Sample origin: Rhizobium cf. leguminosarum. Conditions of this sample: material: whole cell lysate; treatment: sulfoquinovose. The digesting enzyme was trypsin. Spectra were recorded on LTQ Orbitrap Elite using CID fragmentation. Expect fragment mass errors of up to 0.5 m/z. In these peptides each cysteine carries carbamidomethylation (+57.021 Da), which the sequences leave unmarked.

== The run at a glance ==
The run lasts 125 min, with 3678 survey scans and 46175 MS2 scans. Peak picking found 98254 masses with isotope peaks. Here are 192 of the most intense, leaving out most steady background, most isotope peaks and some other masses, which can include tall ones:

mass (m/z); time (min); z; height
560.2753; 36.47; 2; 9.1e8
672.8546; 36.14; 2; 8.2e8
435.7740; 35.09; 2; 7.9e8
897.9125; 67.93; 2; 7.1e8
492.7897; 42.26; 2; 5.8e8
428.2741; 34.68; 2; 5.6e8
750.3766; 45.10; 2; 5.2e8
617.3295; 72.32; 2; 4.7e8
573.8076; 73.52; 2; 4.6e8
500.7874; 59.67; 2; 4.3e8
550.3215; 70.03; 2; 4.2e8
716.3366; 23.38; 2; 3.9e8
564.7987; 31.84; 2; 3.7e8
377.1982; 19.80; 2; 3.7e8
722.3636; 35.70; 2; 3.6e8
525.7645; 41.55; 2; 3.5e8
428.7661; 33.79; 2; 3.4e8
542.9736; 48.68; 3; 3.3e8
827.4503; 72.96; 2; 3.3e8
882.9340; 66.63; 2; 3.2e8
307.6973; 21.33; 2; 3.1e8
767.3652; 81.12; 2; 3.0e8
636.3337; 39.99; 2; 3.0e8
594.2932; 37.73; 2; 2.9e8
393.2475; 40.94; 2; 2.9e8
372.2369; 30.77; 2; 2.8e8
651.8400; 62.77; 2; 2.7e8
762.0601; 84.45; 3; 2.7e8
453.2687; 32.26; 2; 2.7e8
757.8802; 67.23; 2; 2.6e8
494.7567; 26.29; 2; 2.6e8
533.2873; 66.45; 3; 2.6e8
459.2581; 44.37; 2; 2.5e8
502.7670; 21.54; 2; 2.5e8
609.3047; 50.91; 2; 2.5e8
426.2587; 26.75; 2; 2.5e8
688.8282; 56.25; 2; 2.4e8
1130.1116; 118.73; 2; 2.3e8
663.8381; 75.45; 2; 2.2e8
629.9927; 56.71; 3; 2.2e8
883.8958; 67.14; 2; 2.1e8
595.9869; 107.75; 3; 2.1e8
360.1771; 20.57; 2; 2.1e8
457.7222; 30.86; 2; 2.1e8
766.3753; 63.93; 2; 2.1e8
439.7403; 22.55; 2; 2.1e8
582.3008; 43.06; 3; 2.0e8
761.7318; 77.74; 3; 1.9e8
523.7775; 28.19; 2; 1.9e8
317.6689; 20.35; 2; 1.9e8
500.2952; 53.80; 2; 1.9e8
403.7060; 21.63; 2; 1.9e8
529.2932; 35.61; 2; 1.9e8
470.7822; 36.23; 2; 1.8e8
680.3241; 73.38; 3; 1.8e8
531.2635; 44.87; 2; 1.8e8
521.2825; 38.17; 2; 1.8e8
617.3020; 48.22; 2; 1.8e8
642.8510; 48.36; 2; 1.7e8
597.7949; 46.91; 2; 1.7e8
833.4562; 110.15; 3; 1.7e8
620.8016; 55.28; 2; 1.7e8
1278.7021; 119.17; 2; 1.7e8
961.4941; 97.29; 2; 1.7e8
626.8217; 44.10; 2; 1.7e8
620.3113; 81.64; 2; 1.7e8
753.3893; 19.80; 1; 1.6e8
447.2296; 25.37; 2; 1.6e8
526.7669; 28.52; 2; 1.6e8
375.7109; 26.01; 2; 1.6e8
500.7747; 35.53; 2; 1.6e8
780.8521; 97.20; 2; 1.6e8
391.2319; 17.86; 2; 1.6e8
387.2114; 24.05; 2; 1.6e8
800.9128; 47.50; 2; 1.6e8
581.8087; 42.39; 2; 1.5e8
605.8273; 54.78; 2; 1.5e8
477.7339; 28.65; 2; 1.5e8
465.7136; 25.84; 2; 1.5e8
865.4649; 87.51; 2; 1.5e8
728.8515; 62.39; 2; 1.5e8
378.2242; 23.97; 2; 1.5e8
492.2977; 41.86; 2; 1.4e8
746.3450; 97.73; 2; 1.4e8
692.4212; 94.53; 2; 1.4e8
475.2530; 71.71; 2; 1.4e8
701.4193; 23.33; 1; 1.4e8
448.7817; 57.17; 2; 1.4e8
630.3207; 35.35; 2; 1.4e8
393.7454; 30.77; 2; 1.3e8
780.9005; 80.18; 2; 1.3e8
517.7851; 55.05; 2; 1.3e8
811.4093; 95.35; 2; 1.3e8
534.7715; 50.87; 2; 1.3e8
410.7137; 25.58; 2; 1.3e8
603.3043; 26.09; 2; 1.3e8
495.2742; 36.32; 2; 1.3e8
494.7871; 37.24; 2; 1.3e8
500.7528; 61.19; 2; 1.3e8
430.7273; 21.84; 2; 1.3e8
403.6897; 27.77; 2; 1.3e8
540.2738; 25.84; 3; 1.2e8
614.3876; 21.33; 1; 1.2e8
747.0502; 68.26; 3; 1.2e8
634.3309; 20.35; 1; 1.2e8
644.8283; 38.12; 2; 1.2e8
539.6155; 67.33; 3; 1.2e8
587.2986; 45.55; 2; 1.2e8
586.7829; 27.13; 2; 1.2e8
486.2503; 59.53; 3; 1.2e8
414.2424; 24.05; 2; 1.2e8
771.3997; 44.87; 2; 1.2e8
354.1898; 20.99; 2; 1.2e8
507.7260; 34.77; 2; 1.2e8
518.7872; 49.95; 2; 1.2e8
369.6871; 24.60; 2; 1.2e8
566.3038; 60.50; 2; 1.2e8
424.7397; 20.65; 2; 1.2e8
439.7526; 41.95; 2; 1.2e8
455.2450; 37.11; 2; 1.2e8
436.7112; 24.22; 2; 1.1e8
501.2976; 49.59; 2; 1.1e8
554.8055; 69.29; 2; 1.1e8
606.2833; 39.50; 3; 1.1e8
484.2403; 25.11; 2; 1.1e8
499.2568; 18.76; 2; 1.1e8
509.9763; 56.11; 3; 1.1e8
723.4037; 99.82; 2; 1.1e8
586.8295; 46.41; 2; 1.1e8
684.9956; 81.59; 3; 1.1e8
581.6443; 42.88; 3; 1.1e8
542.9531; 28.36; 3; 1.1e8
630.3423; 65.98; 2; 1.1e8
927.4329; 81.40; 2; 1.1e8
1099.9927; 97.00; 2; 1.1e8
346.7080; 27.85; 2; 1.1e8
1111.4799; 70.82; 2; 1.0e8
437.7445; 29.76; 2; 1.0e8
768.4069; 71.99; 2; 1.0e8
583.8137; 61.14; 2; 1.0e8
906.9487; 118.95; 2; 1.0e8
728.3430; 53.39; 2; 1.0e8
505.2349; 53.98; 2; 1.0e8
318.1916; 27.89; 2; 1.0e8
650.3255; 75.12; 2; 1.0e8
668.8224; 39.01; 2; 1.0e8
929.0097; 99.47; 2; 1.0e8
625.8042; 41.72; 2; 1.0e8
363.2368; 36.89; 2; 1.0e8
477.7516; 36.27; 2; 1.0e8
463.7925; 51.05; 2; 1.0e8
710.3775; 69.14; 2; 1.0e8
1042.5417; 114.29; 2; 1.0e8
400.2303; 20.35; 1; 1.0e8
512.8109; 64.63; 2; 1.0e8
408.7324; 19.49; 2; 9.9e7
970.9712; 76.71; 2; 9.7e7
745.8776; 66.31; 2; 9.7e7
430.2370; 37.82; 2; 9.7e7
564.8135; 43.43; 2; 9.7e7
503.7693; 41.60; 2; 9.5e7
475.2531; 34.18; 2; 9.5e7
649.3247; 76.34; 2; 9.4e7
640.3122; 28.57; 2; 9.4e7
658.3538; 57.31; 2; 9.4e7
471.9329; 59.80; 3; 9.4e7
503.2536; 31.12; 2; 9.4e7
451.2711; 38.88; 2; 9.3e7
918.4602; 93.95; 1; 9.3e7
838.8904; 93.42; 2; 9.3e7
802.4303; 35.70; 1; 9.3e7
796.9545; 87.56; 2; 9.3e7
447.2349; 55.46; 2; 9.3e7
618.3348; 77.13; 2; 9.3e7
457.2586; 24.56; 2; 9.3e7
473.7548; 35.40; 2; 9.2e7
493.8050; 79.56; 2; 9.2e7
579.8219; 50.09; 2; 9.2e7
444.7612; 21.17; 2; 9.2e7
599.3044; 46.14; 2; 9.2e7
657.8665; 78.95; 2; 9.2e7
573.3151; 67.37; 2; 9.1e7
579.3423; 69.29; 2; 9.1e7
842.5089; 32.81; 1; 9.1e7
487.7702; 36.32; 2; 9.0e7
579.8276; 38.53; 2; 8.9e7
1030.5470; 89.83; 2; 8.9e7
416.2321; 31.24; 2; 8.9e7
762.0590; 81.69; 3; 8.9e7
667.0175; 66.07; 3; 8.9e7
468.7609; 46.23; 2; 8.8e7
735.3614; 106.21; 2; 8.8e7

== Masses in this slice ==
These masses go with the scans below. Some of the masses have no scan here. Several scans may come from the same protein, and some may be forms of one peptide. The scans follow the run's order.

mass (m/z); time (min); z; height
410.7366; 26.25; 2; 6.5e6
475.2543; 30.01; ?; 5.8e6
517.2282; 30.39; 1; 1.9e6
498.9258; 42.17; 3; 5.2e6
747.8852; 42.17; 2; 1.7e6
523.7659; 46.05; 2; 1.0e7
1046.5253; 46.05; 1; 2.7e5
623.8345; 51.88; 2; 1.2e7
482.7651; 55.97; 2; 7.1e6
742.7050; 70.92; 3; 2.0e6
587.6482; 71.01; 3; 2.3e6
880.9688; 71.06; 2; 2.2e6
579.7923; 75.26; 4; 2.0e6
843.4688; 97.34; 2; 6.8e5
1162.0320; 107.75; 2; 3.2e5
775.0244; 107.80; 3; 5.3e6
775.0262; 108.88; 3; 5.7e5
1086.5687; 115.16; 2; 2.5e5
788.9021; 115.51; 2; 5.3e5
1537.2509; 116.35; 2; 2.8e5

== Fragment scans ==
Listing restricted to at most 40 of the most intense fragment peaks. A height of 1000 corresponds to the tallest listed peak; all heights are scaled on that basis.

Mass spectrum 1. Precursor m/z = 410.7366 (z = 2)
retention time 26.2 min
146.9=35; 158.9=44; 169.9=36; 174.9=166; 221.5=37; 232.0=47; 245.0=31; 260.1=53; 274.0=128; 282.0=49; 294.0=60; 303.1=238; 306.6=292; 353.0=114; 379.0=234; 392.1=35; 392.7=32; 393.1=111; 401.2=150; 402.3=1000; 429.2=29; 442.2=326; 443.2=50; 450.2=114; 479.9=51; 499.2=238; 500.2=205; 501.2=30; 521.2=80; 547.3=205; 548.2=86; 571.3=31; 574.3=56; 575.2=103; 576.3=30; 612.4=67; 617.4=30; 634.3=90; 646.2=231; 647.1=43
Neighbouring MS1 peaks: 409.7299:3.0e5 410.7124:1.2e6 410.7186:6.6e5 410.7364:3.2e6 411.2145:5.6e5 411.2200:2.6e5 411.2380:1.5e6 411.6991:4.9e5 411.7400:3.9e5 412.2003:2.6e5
Best match: no peptide assigned

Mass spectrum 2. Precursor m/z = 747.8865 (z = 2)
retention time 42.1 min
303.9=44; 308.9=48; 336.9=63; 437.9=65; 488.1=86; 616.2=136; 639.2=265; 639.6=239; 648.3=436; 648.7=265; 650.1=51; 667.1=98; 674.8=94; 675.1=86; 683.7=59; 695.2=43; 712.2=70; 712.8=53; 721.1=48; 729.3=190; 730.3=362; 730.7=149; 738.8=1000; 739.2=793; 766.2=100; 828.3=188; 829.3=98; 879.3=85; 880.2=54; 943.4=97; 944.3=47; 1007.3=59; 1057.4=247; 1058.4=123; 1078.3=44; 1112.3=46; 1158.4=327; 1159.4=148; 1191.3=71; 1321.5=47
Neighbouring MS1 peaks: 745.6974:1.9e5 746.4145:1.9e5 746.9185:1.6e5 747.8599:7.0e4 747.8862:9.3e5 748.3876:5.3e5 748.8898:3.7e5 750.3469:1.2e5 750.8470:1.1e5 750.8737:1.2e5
Best match: AGAHTNDVIQALER (confidence 99%)
From: M3 family metallopeptidase (HLI17_23280, A0A7Y2W7X3, Rhizobium laguerreae)
Marked peaks: 738.8 = precursor-H2O(2+), 648.3 = y11(2+), 1158.4 = y10, 639.2 = y11-H2O(2+) or a7, 1057.4 = y9, 729.3 = y6, 828.3 = y7, 1159.4 = y10 13C, 616.2 = y5, 1058.4 = y9 13C, 766.2 = b8, 667.1 = b7, 829.3 = y7 13C, 943.4 = y8, 674.8 = y12-H2O(2+), 488.1 = y4, 879.3 = b9, 1191.3 = b12, 437.9 = b5, 336.9 = b4, 1007.3 = b10, 683.7 = y12(2+), 880.2 = b9 13C, 650.1 = b7-NH3, 308.9 = a4, 944.3 = y8 13C, 1078.3 = b11, 303.9 = y2

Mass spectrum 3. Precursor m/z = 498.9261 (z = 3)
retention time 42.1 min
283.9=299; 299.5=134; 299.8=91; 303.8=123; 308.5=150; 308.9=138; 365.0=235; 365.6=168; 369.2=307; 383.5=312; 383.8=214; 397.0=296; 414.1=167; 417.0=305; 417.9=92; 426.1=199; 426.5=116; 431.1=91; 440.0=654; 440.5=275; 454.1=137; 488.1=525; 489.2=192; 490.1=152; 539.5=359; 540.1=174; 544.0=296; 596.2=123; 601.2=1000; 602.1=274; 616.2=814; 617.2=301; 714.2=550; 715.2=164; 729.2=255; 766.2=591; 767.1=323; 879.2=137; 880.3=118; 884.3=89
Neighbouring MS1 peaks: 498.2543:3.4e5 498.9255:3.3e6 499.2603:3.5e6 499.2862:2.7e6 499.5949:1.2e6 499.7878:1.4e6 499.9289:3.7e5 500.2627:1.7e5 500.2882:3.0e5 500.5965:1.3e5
The same neutral mass as scan 2, at another charge and at about the same time. Shared peaks include that scan's b8, b9, y4, y5 and y6.
Best match: AGAHTNDVIQALER (confidence 90%)
From: M3 family metallopeptidase (HLI17_23280, A0A7Y2W7X3, Rhizobium laguerreae)
Marked peaks: 616.2 = y5, 440.0 = b9(2+), 766.2 = b8, 488.1 = y4, 539.5 = b11(2+), 767.1 = b8 13C, 383.5 = b8(2+), 417.0 = y3, 617.2 = y5 13C, 729.2 = y6, 489.2 = y4 13C, 879.2 = b9, 596.2 = b12(2+), 417.9 = y3 13C, 431.1 = b9-H2O(2+)

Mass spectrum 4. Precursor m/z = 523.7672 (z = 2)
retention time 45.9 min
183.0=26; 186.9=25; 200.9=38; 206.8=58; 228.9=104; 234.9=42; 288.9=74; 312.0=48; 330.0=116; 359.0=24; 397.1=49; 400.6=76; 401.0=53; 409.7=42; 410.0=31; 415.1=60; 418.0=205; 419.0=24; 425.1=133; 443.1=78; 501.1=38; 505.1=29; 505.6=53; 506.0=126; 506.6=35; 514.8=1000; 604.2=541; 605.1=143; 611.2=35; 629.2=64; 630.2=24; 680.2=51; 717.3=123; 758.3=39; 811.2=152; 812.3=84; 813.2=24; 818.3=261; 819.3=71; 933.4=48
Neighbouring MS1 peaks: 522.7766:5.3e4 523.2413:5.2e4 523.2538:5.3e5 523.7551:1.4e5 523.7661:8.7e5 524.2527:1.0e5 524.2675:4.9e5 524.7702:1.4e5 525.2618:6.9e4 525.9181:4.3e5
Best match: IDTLWENR (confidence 99%)
From: a variant or close relative of M3 family metallopeptidase (HLI17_23280, A0A7Y2W7X3, Rhizobium laguerreae)
Marked peaks: 514.8 = precursor-H2O(2+), 604.2 = y4, 818.3 = y6, 418.0 = y3, 605.1 = y4 13C, 425.1 = b4-H2O, 717.3 = y5, 330.0 = b3, 228.9 = b2, 443.1 = b4, 288.9 = y2, 819.3 = y6 13C, 629.2 = b5, 415.1 = a4, 401.0 = y3-NH3, 933.4 = y7, 312.0 = b3-H2O, 409.7 = y6(2+), 758.3 = b6, 200.9 = a2, 611.2 = b5-H2O, 419.0 = y3 13C, 630.2 = b5 13C

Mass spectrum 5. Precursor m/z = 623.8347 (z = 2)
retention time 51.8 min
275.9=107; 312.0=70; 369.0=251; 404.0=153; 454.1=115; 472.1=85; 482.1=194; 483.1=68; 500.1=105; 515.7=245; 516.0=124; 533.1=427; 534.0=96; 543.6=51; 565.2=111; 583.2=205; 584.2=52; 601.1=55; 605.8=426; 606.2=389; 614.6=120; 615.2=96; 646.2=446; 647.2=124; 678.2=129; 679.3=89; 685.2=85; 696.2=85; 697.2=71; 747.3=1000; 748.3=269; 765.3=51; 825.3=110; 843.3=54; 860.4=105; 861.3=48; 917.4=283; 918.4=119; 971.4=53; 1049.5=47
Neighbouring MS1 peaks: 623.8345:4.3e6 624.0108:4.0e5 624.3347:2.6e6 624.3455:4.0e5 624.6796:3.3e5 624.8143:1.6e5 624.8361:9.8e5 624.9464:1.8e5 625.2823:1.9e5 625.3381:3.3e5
Best match: ESLGLTLEQTR (confidence 99%)
From: M3 family metallopeptidase (HLI17_23280, A0A7Y2W7X3, Rhizobium laguerreae)
Marked peaks: 747.3 = y6, 646.2 = y5, 533.1 = y4, 917.4 = y8, 748.3 = y6 13C, 369.0 = b4-H2O, 515.7 = y9(2+), 583.2 = b6-H2O, 482.1 = b5-H2O, 404.0 = y3, 647.2 = y5 13C, 614.6 = precursor-H2O(2+), 918.4 = y8 13C, 825.3 = b8-H2O, 275.9 = y2, 500.1 = b5, 860.4 = y7, 534.0 = y4 13C, 696.2 = b7-H2O, 312.0 = b3-H2O, 483.1 = b5-H2O 13C, 601.1 = b6, 971.4 = b9, 861.3 = y7 13C

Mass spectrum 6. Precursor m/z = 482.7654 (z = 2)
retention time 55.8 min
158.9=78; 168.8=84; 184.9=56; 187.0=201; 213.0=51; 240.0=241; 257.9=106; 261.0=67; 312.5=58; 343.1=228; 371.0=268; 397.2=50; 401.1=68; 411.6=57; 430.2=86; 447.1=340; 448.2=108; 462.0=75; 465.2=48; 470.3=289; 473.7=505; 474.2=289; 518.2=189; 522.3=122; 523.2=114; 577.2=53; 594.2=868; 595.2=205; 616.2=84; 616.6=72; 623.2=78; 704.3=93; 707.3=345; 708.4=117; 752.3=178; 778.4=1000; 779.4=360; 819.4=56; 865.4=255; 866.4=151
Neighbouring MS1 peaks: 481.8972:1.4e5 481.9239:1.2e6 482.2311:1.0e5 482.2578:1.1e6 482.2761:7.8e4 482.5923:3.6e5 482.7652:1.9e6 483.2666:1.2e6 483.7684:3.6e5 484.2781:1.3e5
Best match: VSALFWNK (confidence 99%)
From: M3 family metallopeptidase (HLI17_23280, A0A7Y2W7X3, Rhizobium laguerreae)
Marked peaks: 778.4 = y6, 594.2 = y4, 473.7 = precursor-H2O(2+), 779.4 = y6 13C, 707.3 = y5, 447.1 = y3, 371.0 = b4, 865.4 = y7, 240.0 = b3-H2O, 343.1 = a4, 595.2 = y4 13C, 187.0 = b2, 518.2 = b5, 866.4 = y7 13C, 708.4 = y5 13C, 448.2 = y3 13C, 257.9 = b3, 704.3 = b6, 430.2 = y3-NH3, 261.0 = y2, 577.2 = y4-NH3

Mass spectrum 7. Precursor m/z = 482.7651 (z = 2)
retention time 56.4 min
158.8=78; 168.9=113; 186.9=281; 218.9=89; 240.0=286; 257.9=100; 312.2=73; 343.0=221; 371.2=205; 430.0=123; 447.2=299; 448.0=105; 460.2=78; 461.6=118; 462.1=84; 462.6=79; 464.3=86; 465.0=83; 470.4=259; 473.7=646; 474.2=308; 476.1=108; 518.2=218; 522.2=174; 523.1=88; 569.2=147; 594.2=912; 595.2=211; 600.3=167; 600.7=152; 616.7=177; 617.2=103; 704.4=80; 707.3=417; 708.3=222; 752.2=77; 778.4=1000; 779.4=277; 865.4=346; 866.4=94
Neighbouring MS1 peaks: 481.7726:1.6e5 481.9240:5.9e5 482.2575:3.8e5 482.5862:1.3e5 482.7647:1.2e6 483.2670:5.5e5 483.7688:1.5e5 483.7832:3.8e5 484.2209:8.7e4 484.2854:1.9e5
Same precursor as scan 6. The peaks in common include scan 6's b4, b5, b6, y3, y4, y5, y6 and y7.
Best match: VSALFWNK (confidence 99%)
From: M3 family metallopeptidase (HLI17_23280, A0A7Y2W7X3, Rhizobium laguerreae)
Marked peaks: 778.4 = y6, 594.2 = y4, 473.7 = precursor-H2O(2+), 707.3 = y5, 865.4 = y7, 447.2 = y3, 240.0 = b3-H2O, 186.9 = b2, 779.4 = y6 13C, 708.3 = y5 13C, 518.2 = b5, 595.2 = y4 13C, 371.2 = b4, 448.0 = y3 13C, 866.4 = y7 13C, 704.4 = b6

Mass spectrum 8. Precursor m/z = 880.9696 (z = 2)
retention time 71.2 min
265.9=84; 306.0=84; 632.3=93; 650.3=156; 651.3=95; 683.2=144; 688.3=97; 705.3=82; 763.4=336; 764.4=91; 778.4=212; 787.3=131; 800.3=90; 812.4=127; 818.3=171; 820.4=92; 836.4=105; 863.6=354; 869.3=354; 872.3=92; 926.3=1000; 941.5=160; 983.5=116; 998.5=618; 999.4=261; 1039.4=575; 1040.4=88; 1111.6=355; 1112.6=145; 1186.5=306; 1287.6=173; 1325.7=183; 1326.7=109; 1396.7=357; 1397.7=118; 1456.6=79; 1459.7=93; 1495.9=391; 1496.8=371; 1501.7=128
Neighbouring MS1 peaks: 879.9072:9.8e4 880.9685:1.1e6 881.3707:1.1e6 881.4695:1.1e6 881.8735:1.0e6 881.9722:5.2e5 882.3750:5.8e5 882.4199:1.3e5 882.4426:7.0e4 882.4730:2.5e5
Best match: HQVATLLGYGNFAELK (confidence 99%)
From: M3 family metallopeptidase (HLI17_23280, A0A7Y2W7X3, Rhizobium laguerreae)
Marked peaks: 998.5 = y9, 1495.9 = y14, 1496.8 = y14 13C, 1396.7 = y13, 1111.6 = y10, 763.4 = b7, 999.4 = y9 13C, 778.4 = y7, 1325.7 = y12, 941.5 = y8, 650.3 = b6, 1112.6 = y10 13C, 1501.7 = b14, 812.4 = y15(2+), 1397.7 = y13 13C, 983.5 = b9, 1326.7 = y12 13C, 632.3 = b6-H2O, 820.4 = b8, 764.4 = b7 13C

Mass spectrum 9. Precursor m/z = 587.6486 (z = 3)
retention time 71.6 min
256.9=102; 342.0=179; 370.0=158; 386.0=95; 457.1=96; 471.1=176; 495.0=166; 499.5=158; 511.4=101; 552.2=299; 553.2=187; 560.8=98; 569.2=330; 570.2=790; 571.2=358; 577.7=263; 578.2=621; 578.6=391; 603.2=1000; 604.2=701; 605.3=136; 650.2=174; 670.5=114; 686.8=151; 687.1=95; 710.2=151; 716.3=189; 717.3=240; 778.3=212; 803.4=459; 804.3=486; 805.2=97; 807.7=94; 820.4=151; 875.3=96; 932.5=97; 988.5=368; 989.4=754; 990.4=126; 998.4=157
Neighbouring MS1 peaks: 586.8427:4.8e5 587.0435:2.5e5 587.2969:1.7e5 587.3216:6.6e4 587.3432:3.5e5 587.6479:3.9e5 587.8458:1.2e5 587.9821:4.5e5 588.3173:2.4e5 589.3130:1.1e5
Same neutral mass as scan 8, in a different charge state and at about the same time. The peaks in common include that scan's b6, b8, y7 and y9.
Best match: HQVATLLGYGNFAELK (confidence 90%)
From: M3 family metallopeptidase (HLI17_23280, A0A7Y2W7X3, Rhizobium laguerreae)
Marked peaks: 578.2 = b11(2+), 778.3 = y7, 471.1 = y8(2+), 650.2 = b6, 499.5 = y9(2+), 998.4 = y9, 686.8 = b13(2+), 820.4 = b8, 807.7 = b15(2+)

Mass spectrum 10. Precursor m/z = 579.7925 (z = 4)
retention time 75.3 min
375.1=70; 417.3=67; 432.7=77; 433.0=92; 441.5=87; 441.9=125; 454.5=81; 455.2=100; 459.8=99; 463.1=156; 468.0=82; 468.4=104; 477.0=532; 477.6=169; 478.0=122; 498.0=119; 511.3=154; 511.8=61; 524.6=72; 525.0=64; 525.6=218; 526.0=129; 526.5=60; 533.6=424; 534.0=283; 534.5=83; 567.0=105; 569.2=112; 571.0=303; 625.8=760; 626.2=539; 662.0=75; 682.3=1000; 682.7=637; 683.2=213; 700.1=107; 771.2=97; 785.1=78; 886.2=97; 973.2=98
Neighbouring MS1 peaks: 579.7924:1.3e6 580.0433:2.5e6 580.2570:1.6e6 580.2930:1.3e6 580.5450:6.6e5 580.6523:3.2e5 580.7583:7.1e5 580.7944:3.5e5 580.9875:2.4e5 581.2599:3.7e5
Best match: SSPHDFNPALVTWDGLHGLPR (confidence 55%); alternatively PSSHDFNPALVTWDGLHGLPR (confidence 30%)
The fragments do not clearly separate these candidates.
Marked peaks for the first candidate: 626.2 = y11(2+), 533.6 = b10(2+), 526.0 = y9(2+), 441.9 = b8(2+), 785.1 = b7, 375.1 = y7(2+)

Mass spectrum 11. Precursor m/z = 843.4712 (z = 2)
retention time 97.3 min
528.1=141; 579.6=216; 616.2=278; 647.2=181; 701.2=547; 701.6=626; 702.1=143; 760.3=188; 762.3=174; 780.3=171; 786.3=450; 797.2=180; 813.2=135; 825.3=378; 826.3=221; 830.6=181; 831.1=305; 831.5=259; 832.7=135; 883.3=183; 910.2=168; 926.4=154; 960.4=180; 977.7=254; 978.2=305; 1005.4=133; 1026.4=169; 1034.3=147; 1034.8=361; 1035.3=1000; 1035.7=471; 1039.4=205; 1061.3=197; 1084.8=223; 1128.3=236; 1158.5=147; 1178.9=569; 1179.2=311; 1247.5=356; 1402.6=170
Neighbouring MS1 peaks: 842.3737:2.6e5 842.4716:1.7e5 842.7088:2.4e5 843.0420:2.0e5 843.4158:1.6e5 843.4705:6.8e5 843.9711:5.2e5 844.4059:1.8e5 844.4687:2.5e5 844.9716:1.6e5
Best match: VILIDATEALQDSLGK (confidence 90%)
From: Glycosyl transferase (ELH90_20970, A0A7M3DZ58, Rhizobium leguminosarum)
Marked peaks: 1247.5 = y12, 1039.4 = b10, 1061.3 = y10, 760.3 = y7, 647.2 = y6, 960.4 = y9, 926.4 = b9, 813.2 = y8-H2O

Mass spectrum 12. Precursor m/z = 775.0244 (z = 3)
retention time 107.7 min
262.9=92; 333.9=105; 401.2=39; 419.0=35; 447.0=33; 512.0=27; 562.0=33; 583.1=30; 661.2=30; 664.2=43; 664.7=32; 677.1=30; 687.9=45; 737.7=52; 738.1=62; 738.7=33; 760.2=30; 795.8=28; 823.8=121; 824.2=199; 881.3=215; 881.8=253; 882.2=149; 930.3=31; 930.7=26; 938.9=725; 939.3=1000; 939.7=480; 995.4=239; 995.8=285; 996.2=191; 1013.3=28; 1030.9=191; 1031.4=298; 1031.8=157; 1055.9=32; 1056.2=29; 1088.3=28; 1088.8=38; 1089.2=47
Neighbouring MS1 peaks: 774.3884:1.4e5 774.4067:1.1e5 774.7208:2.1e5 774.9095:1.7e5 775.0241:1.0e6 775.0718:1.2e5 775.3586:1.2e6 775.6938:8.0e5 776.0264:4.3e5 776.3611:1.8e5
Best match: FDALDDGDFAAAFEAALAAHER (confidence 99%)
From: M3 family metallopeptidase (HLI17_23280, A0A7Y2W7X3, Rhizobium laguerreae)
Marked peaks: 939.3 = y18(2+), 1031.4 = y20(2+), 995.8 = y19(2+), 881.8 = y17(2+), 824.2 = y16(2+), 333.9 = b3, 262.9 = b2, 737.7 = y14(2+), 664.2 = y13(2+), 562.0 = b5, 447.0 = b4, 583.1 = y5, 677.1 = b6, 1088.3 = y21(2+), 512.0 = y4

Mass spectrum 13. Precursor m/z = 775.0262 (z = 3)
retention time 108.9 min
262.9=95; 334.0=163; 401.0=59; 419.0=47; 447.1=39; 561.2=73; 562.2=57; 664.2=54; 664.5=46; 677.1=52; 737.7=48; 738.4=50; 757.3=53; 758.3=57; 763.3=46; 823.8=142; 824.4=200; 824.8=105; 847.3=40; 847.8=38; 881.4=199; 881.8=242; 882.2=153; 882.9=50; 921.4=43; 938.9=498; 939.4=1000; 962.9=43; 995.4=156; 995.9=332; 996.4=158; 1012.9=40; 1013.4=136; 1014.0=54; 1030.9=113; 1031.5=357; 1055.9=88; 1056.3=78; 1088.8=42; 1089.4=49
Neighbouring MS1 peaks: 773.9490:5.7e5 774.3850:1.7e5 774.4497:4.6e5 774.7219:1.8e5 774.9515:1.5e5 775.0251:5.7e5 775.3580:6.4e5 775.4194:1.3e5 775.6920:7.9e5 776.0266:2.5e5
Same precursor as scan 12. Recurring here: that scan's b3, b4, b6, y14(2+), y16(2+), y17(2+), y18(2+) and y19(2+).
Best match: FDALDDGDFAAAFEAALAAHER (confidence 90%)
From: M3 family metallopeptidase (HLI17_23280, A0A7Y2W7X3, Rhizobium laguerreae)
Marked peaks: 938.9 = y18(2+), 995.9 = y19(2+), 881.8 = y17(2+), 334.0 = b3, 996.4 = b9, 823.8 = y16(2+), 1030.9 = y20(2+), 262.9 = b2, 677.1 = b6, 737.7 = y14(2+), 447.1 = b4

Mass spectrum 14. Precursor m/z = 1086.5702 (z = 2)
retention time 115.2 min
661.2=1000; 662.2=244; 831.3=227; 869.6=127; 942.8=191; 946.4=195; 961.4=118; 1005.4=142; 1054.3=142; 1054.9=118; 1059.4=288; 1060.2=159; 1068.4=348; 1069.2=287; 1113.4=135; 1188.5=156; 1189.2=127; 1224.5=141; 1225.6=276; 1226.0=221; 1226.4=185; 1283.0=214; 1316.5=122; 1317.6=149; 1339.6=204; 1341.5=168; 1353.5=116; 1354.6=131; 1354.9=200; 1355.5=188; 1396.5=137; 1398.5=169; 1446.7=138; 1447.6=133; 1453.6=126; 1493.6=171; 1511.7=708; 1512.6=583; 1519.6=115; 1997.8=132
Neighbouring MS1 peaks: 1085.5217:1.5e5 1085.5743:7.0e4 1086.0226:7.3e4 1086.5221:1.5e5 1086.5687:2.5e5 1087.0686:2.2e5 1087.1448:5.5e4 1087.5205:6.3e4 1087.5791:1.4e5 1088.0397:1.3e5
Best match: AWALVLSDGAELDGLPEFLR (confidence 90%)
From: M3 family metallopeptidase (HLI17_23280, A0A7Y2W7X3, Rhizobium laguerreae)
Marked peaks: 661.2 = y5, 1511.7 = b15, 1512.6 = b15 13C, 1059.4 = y9, 662.2 = y5 13C, 831.3 = y7, 946.4 = y8, 1493.6 = b15-H2O, 1398.5 = b14, 1341.5 = b13, 1060.2 = y9 13C, 1188.5 = y10, 1113.4 = b11, 1997.8 = b19, 1316.5 = y12

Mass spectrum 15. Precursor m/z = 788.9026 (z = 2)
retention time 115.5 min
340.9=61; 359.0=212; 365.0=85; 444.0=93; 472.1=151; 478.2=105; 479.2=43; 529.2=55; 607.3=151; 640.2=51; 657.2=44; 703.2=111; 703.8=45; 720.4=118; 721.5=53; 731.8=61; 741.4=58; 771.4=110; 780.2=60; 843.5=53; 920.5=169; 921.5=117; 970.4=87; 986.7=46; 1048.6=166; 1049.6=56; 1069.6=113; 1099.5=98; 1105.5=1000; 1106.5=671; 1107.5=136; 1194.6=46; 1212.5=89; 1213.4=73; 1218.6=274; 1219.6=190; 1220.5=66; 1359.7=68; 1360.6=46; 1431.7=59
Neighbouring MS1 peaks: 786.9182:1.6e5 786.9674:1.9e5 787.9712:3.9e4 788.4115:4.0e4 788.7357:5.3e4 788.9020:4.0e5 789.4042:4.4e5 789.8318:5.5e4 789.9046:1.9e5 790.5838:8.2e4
Best match: N[Deamidated]GWIGQEALELFAK (confidence 90%)
From: Glycosyl transferase (ELH90_20970, A0A7M3DZ58, Rhizobium leguminosarum)
Marked peaks: 1105.5 = y10, 1106.5 = y10 13C, 1218.6 = y11, 359.0 = b3, 1219.6 = y11 13C, 920.5 = y8, 1048.6 = y9, 472.1 = b4, 607.3 = y5, 720.4 = y6, 921.5 = y8 13C, 703.2 = y12(2+), 478.2 = y4, 1099.5 = b10, 444.0 = a4, 1212.5 = b11, 970.4 = b9, 365.0 = y3, 1213.4 = b11 13C, 1359.7 = b12, 731.8 = y13(2+), 1049.6 = y9 13C, 529.2 = b5, 721.5 = y6 13C, 640.2 = b6-NH3, 1360.6 = b12 13C, 1194.6 = b11-H2O, 657.2 = b6, 479.2 = y4 13C

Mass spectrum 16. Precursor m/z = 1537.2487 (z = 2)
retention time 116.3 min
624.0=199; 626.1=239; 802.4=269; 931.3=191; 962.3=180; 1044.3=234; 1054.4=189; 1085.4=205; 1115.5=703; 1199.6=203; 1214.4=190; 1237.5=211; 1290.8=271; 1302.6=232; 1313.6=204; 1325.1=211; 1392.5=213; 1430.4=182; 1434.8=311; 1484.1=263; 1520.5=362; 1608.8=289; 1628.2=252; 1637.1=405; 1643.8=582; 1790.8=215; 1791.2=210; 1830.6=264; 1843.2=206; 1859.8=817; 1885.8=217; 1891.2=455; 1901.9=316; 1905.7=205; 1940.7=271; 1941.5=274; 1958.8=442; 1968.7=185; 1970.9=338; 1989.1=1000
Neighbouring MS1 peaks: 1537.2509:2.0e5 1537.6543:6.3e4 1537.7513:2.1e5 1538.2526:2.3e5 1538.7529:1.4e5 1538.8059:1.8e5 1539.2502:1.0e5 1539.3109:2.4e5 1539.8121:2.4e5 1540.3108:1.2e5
Best match: EIDEIAGNGDAPTFDNTVVALEIAGDALSR (confidence 90%)
From: M3 family metallopeptidase (HLI17_23280, A0A7Y2W7X3, Rhizobium laguerreae)
Marked peaks: 1989.1 = y19, 1859.8 = b18, 1115.5 = y11, 1643.8 = y16, 1958.8 = b19, 1940.7 = b19-H2O, 802.4 = y8, 1044.3 = y10, 1790.8 = y17, 1237.5 = y25(2+), 1085.4 = b11, 1313.6 = y13, 931.3 = y9, 1214.4 = y12, 1430.4 = b14

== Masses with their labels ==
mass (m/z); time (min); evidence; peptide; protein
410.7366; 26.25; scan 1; unassigned; -
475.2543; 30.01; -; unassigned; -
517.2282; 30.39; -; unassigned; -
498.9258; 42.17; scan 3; AGAHTNDVIQALER; M3 family metallopeptidase (A0A7Y2W7X3)
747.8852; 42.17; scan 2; AGAHTNDVIQALER; M3 family metallopeptidase (A0A7Y2W7X3)
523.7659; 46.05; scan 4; IDTLWENR; a variant or close relative of M3 family metallopeptidase (A0A7Y2W7X3)
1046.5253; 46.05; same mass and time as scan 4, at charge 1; IDTLWENR; a variant or close relative of M3 family metallopeptidase (A0A7Y2W7X3)
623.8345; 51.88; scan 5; ESLGLTLEQTR; M3 family metallopeptidase (A0A7Y2W7X3)
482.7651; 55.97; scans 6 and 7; VSALFWNK; M3 family metallopeptidase (A0A7Y2W7X3)
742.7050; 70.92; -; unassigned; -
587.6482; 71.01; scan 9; HQVATLLGYGNFAELK; M3 family metallopeptidase (A0A7Y2W7X3)
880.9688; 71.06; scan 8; HQVATLLGYGNFAELK; M3 family metallopeptidase (A0A7Y2W7X3)
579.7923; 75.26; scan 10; SSPHDFNPALVTWDGLHGLPR (uncertain); -
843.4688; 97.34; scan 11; VILIDATEALQDSLGK; Glycosyl transferase (A0A7M3DZ58)
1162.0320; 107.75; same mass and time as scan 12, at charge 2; FDALDDGDFAAAFEAALAAHER; M3 family metallopeptidase (A0A7Y2W7X3)
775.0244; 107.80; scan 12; FDALDDGDFAAAFEAALAAHER; M3 family metallopeptidase (A0A7Y2W7X3)
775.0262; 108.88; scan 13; FDALDDGDFAAAFEAALAAHER; M3 family metallopeptidase (A0A7Y2W7X3)
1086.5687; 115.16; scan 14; AWALVLSDGAELDGLPEFLR; M3 family metallopeptidase (A0A7Y2W7X3)
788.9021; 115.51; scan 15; N[Deamidated]GWIGQEALELFAK; Glycosyl transferase (A0A7M3DZ58)
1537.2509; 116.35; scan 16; EIDEIAGNGDAPTFDNTVVALEIAGDALSR; M3 family metallopeptidase (A0A7Y2W7X3)

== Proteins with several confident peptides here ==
- Scans 2, 3, 4, 5, 6, 7, 8, 9, 12, 13, 14 and 16: 8 peptides of M3 family metallopeptidase (HLI17_23280, A0A7Y2W7X3, Rhizobium laguerreae) or of its close relatives.
- Scans 11 and 15: 2 peptides of Glycosyl transferase (ELH90_20970, A0A7M3DZ58, Rhizobium leguminosarum). These scans cover residues 58-73 and 162-175 of its 303 residues.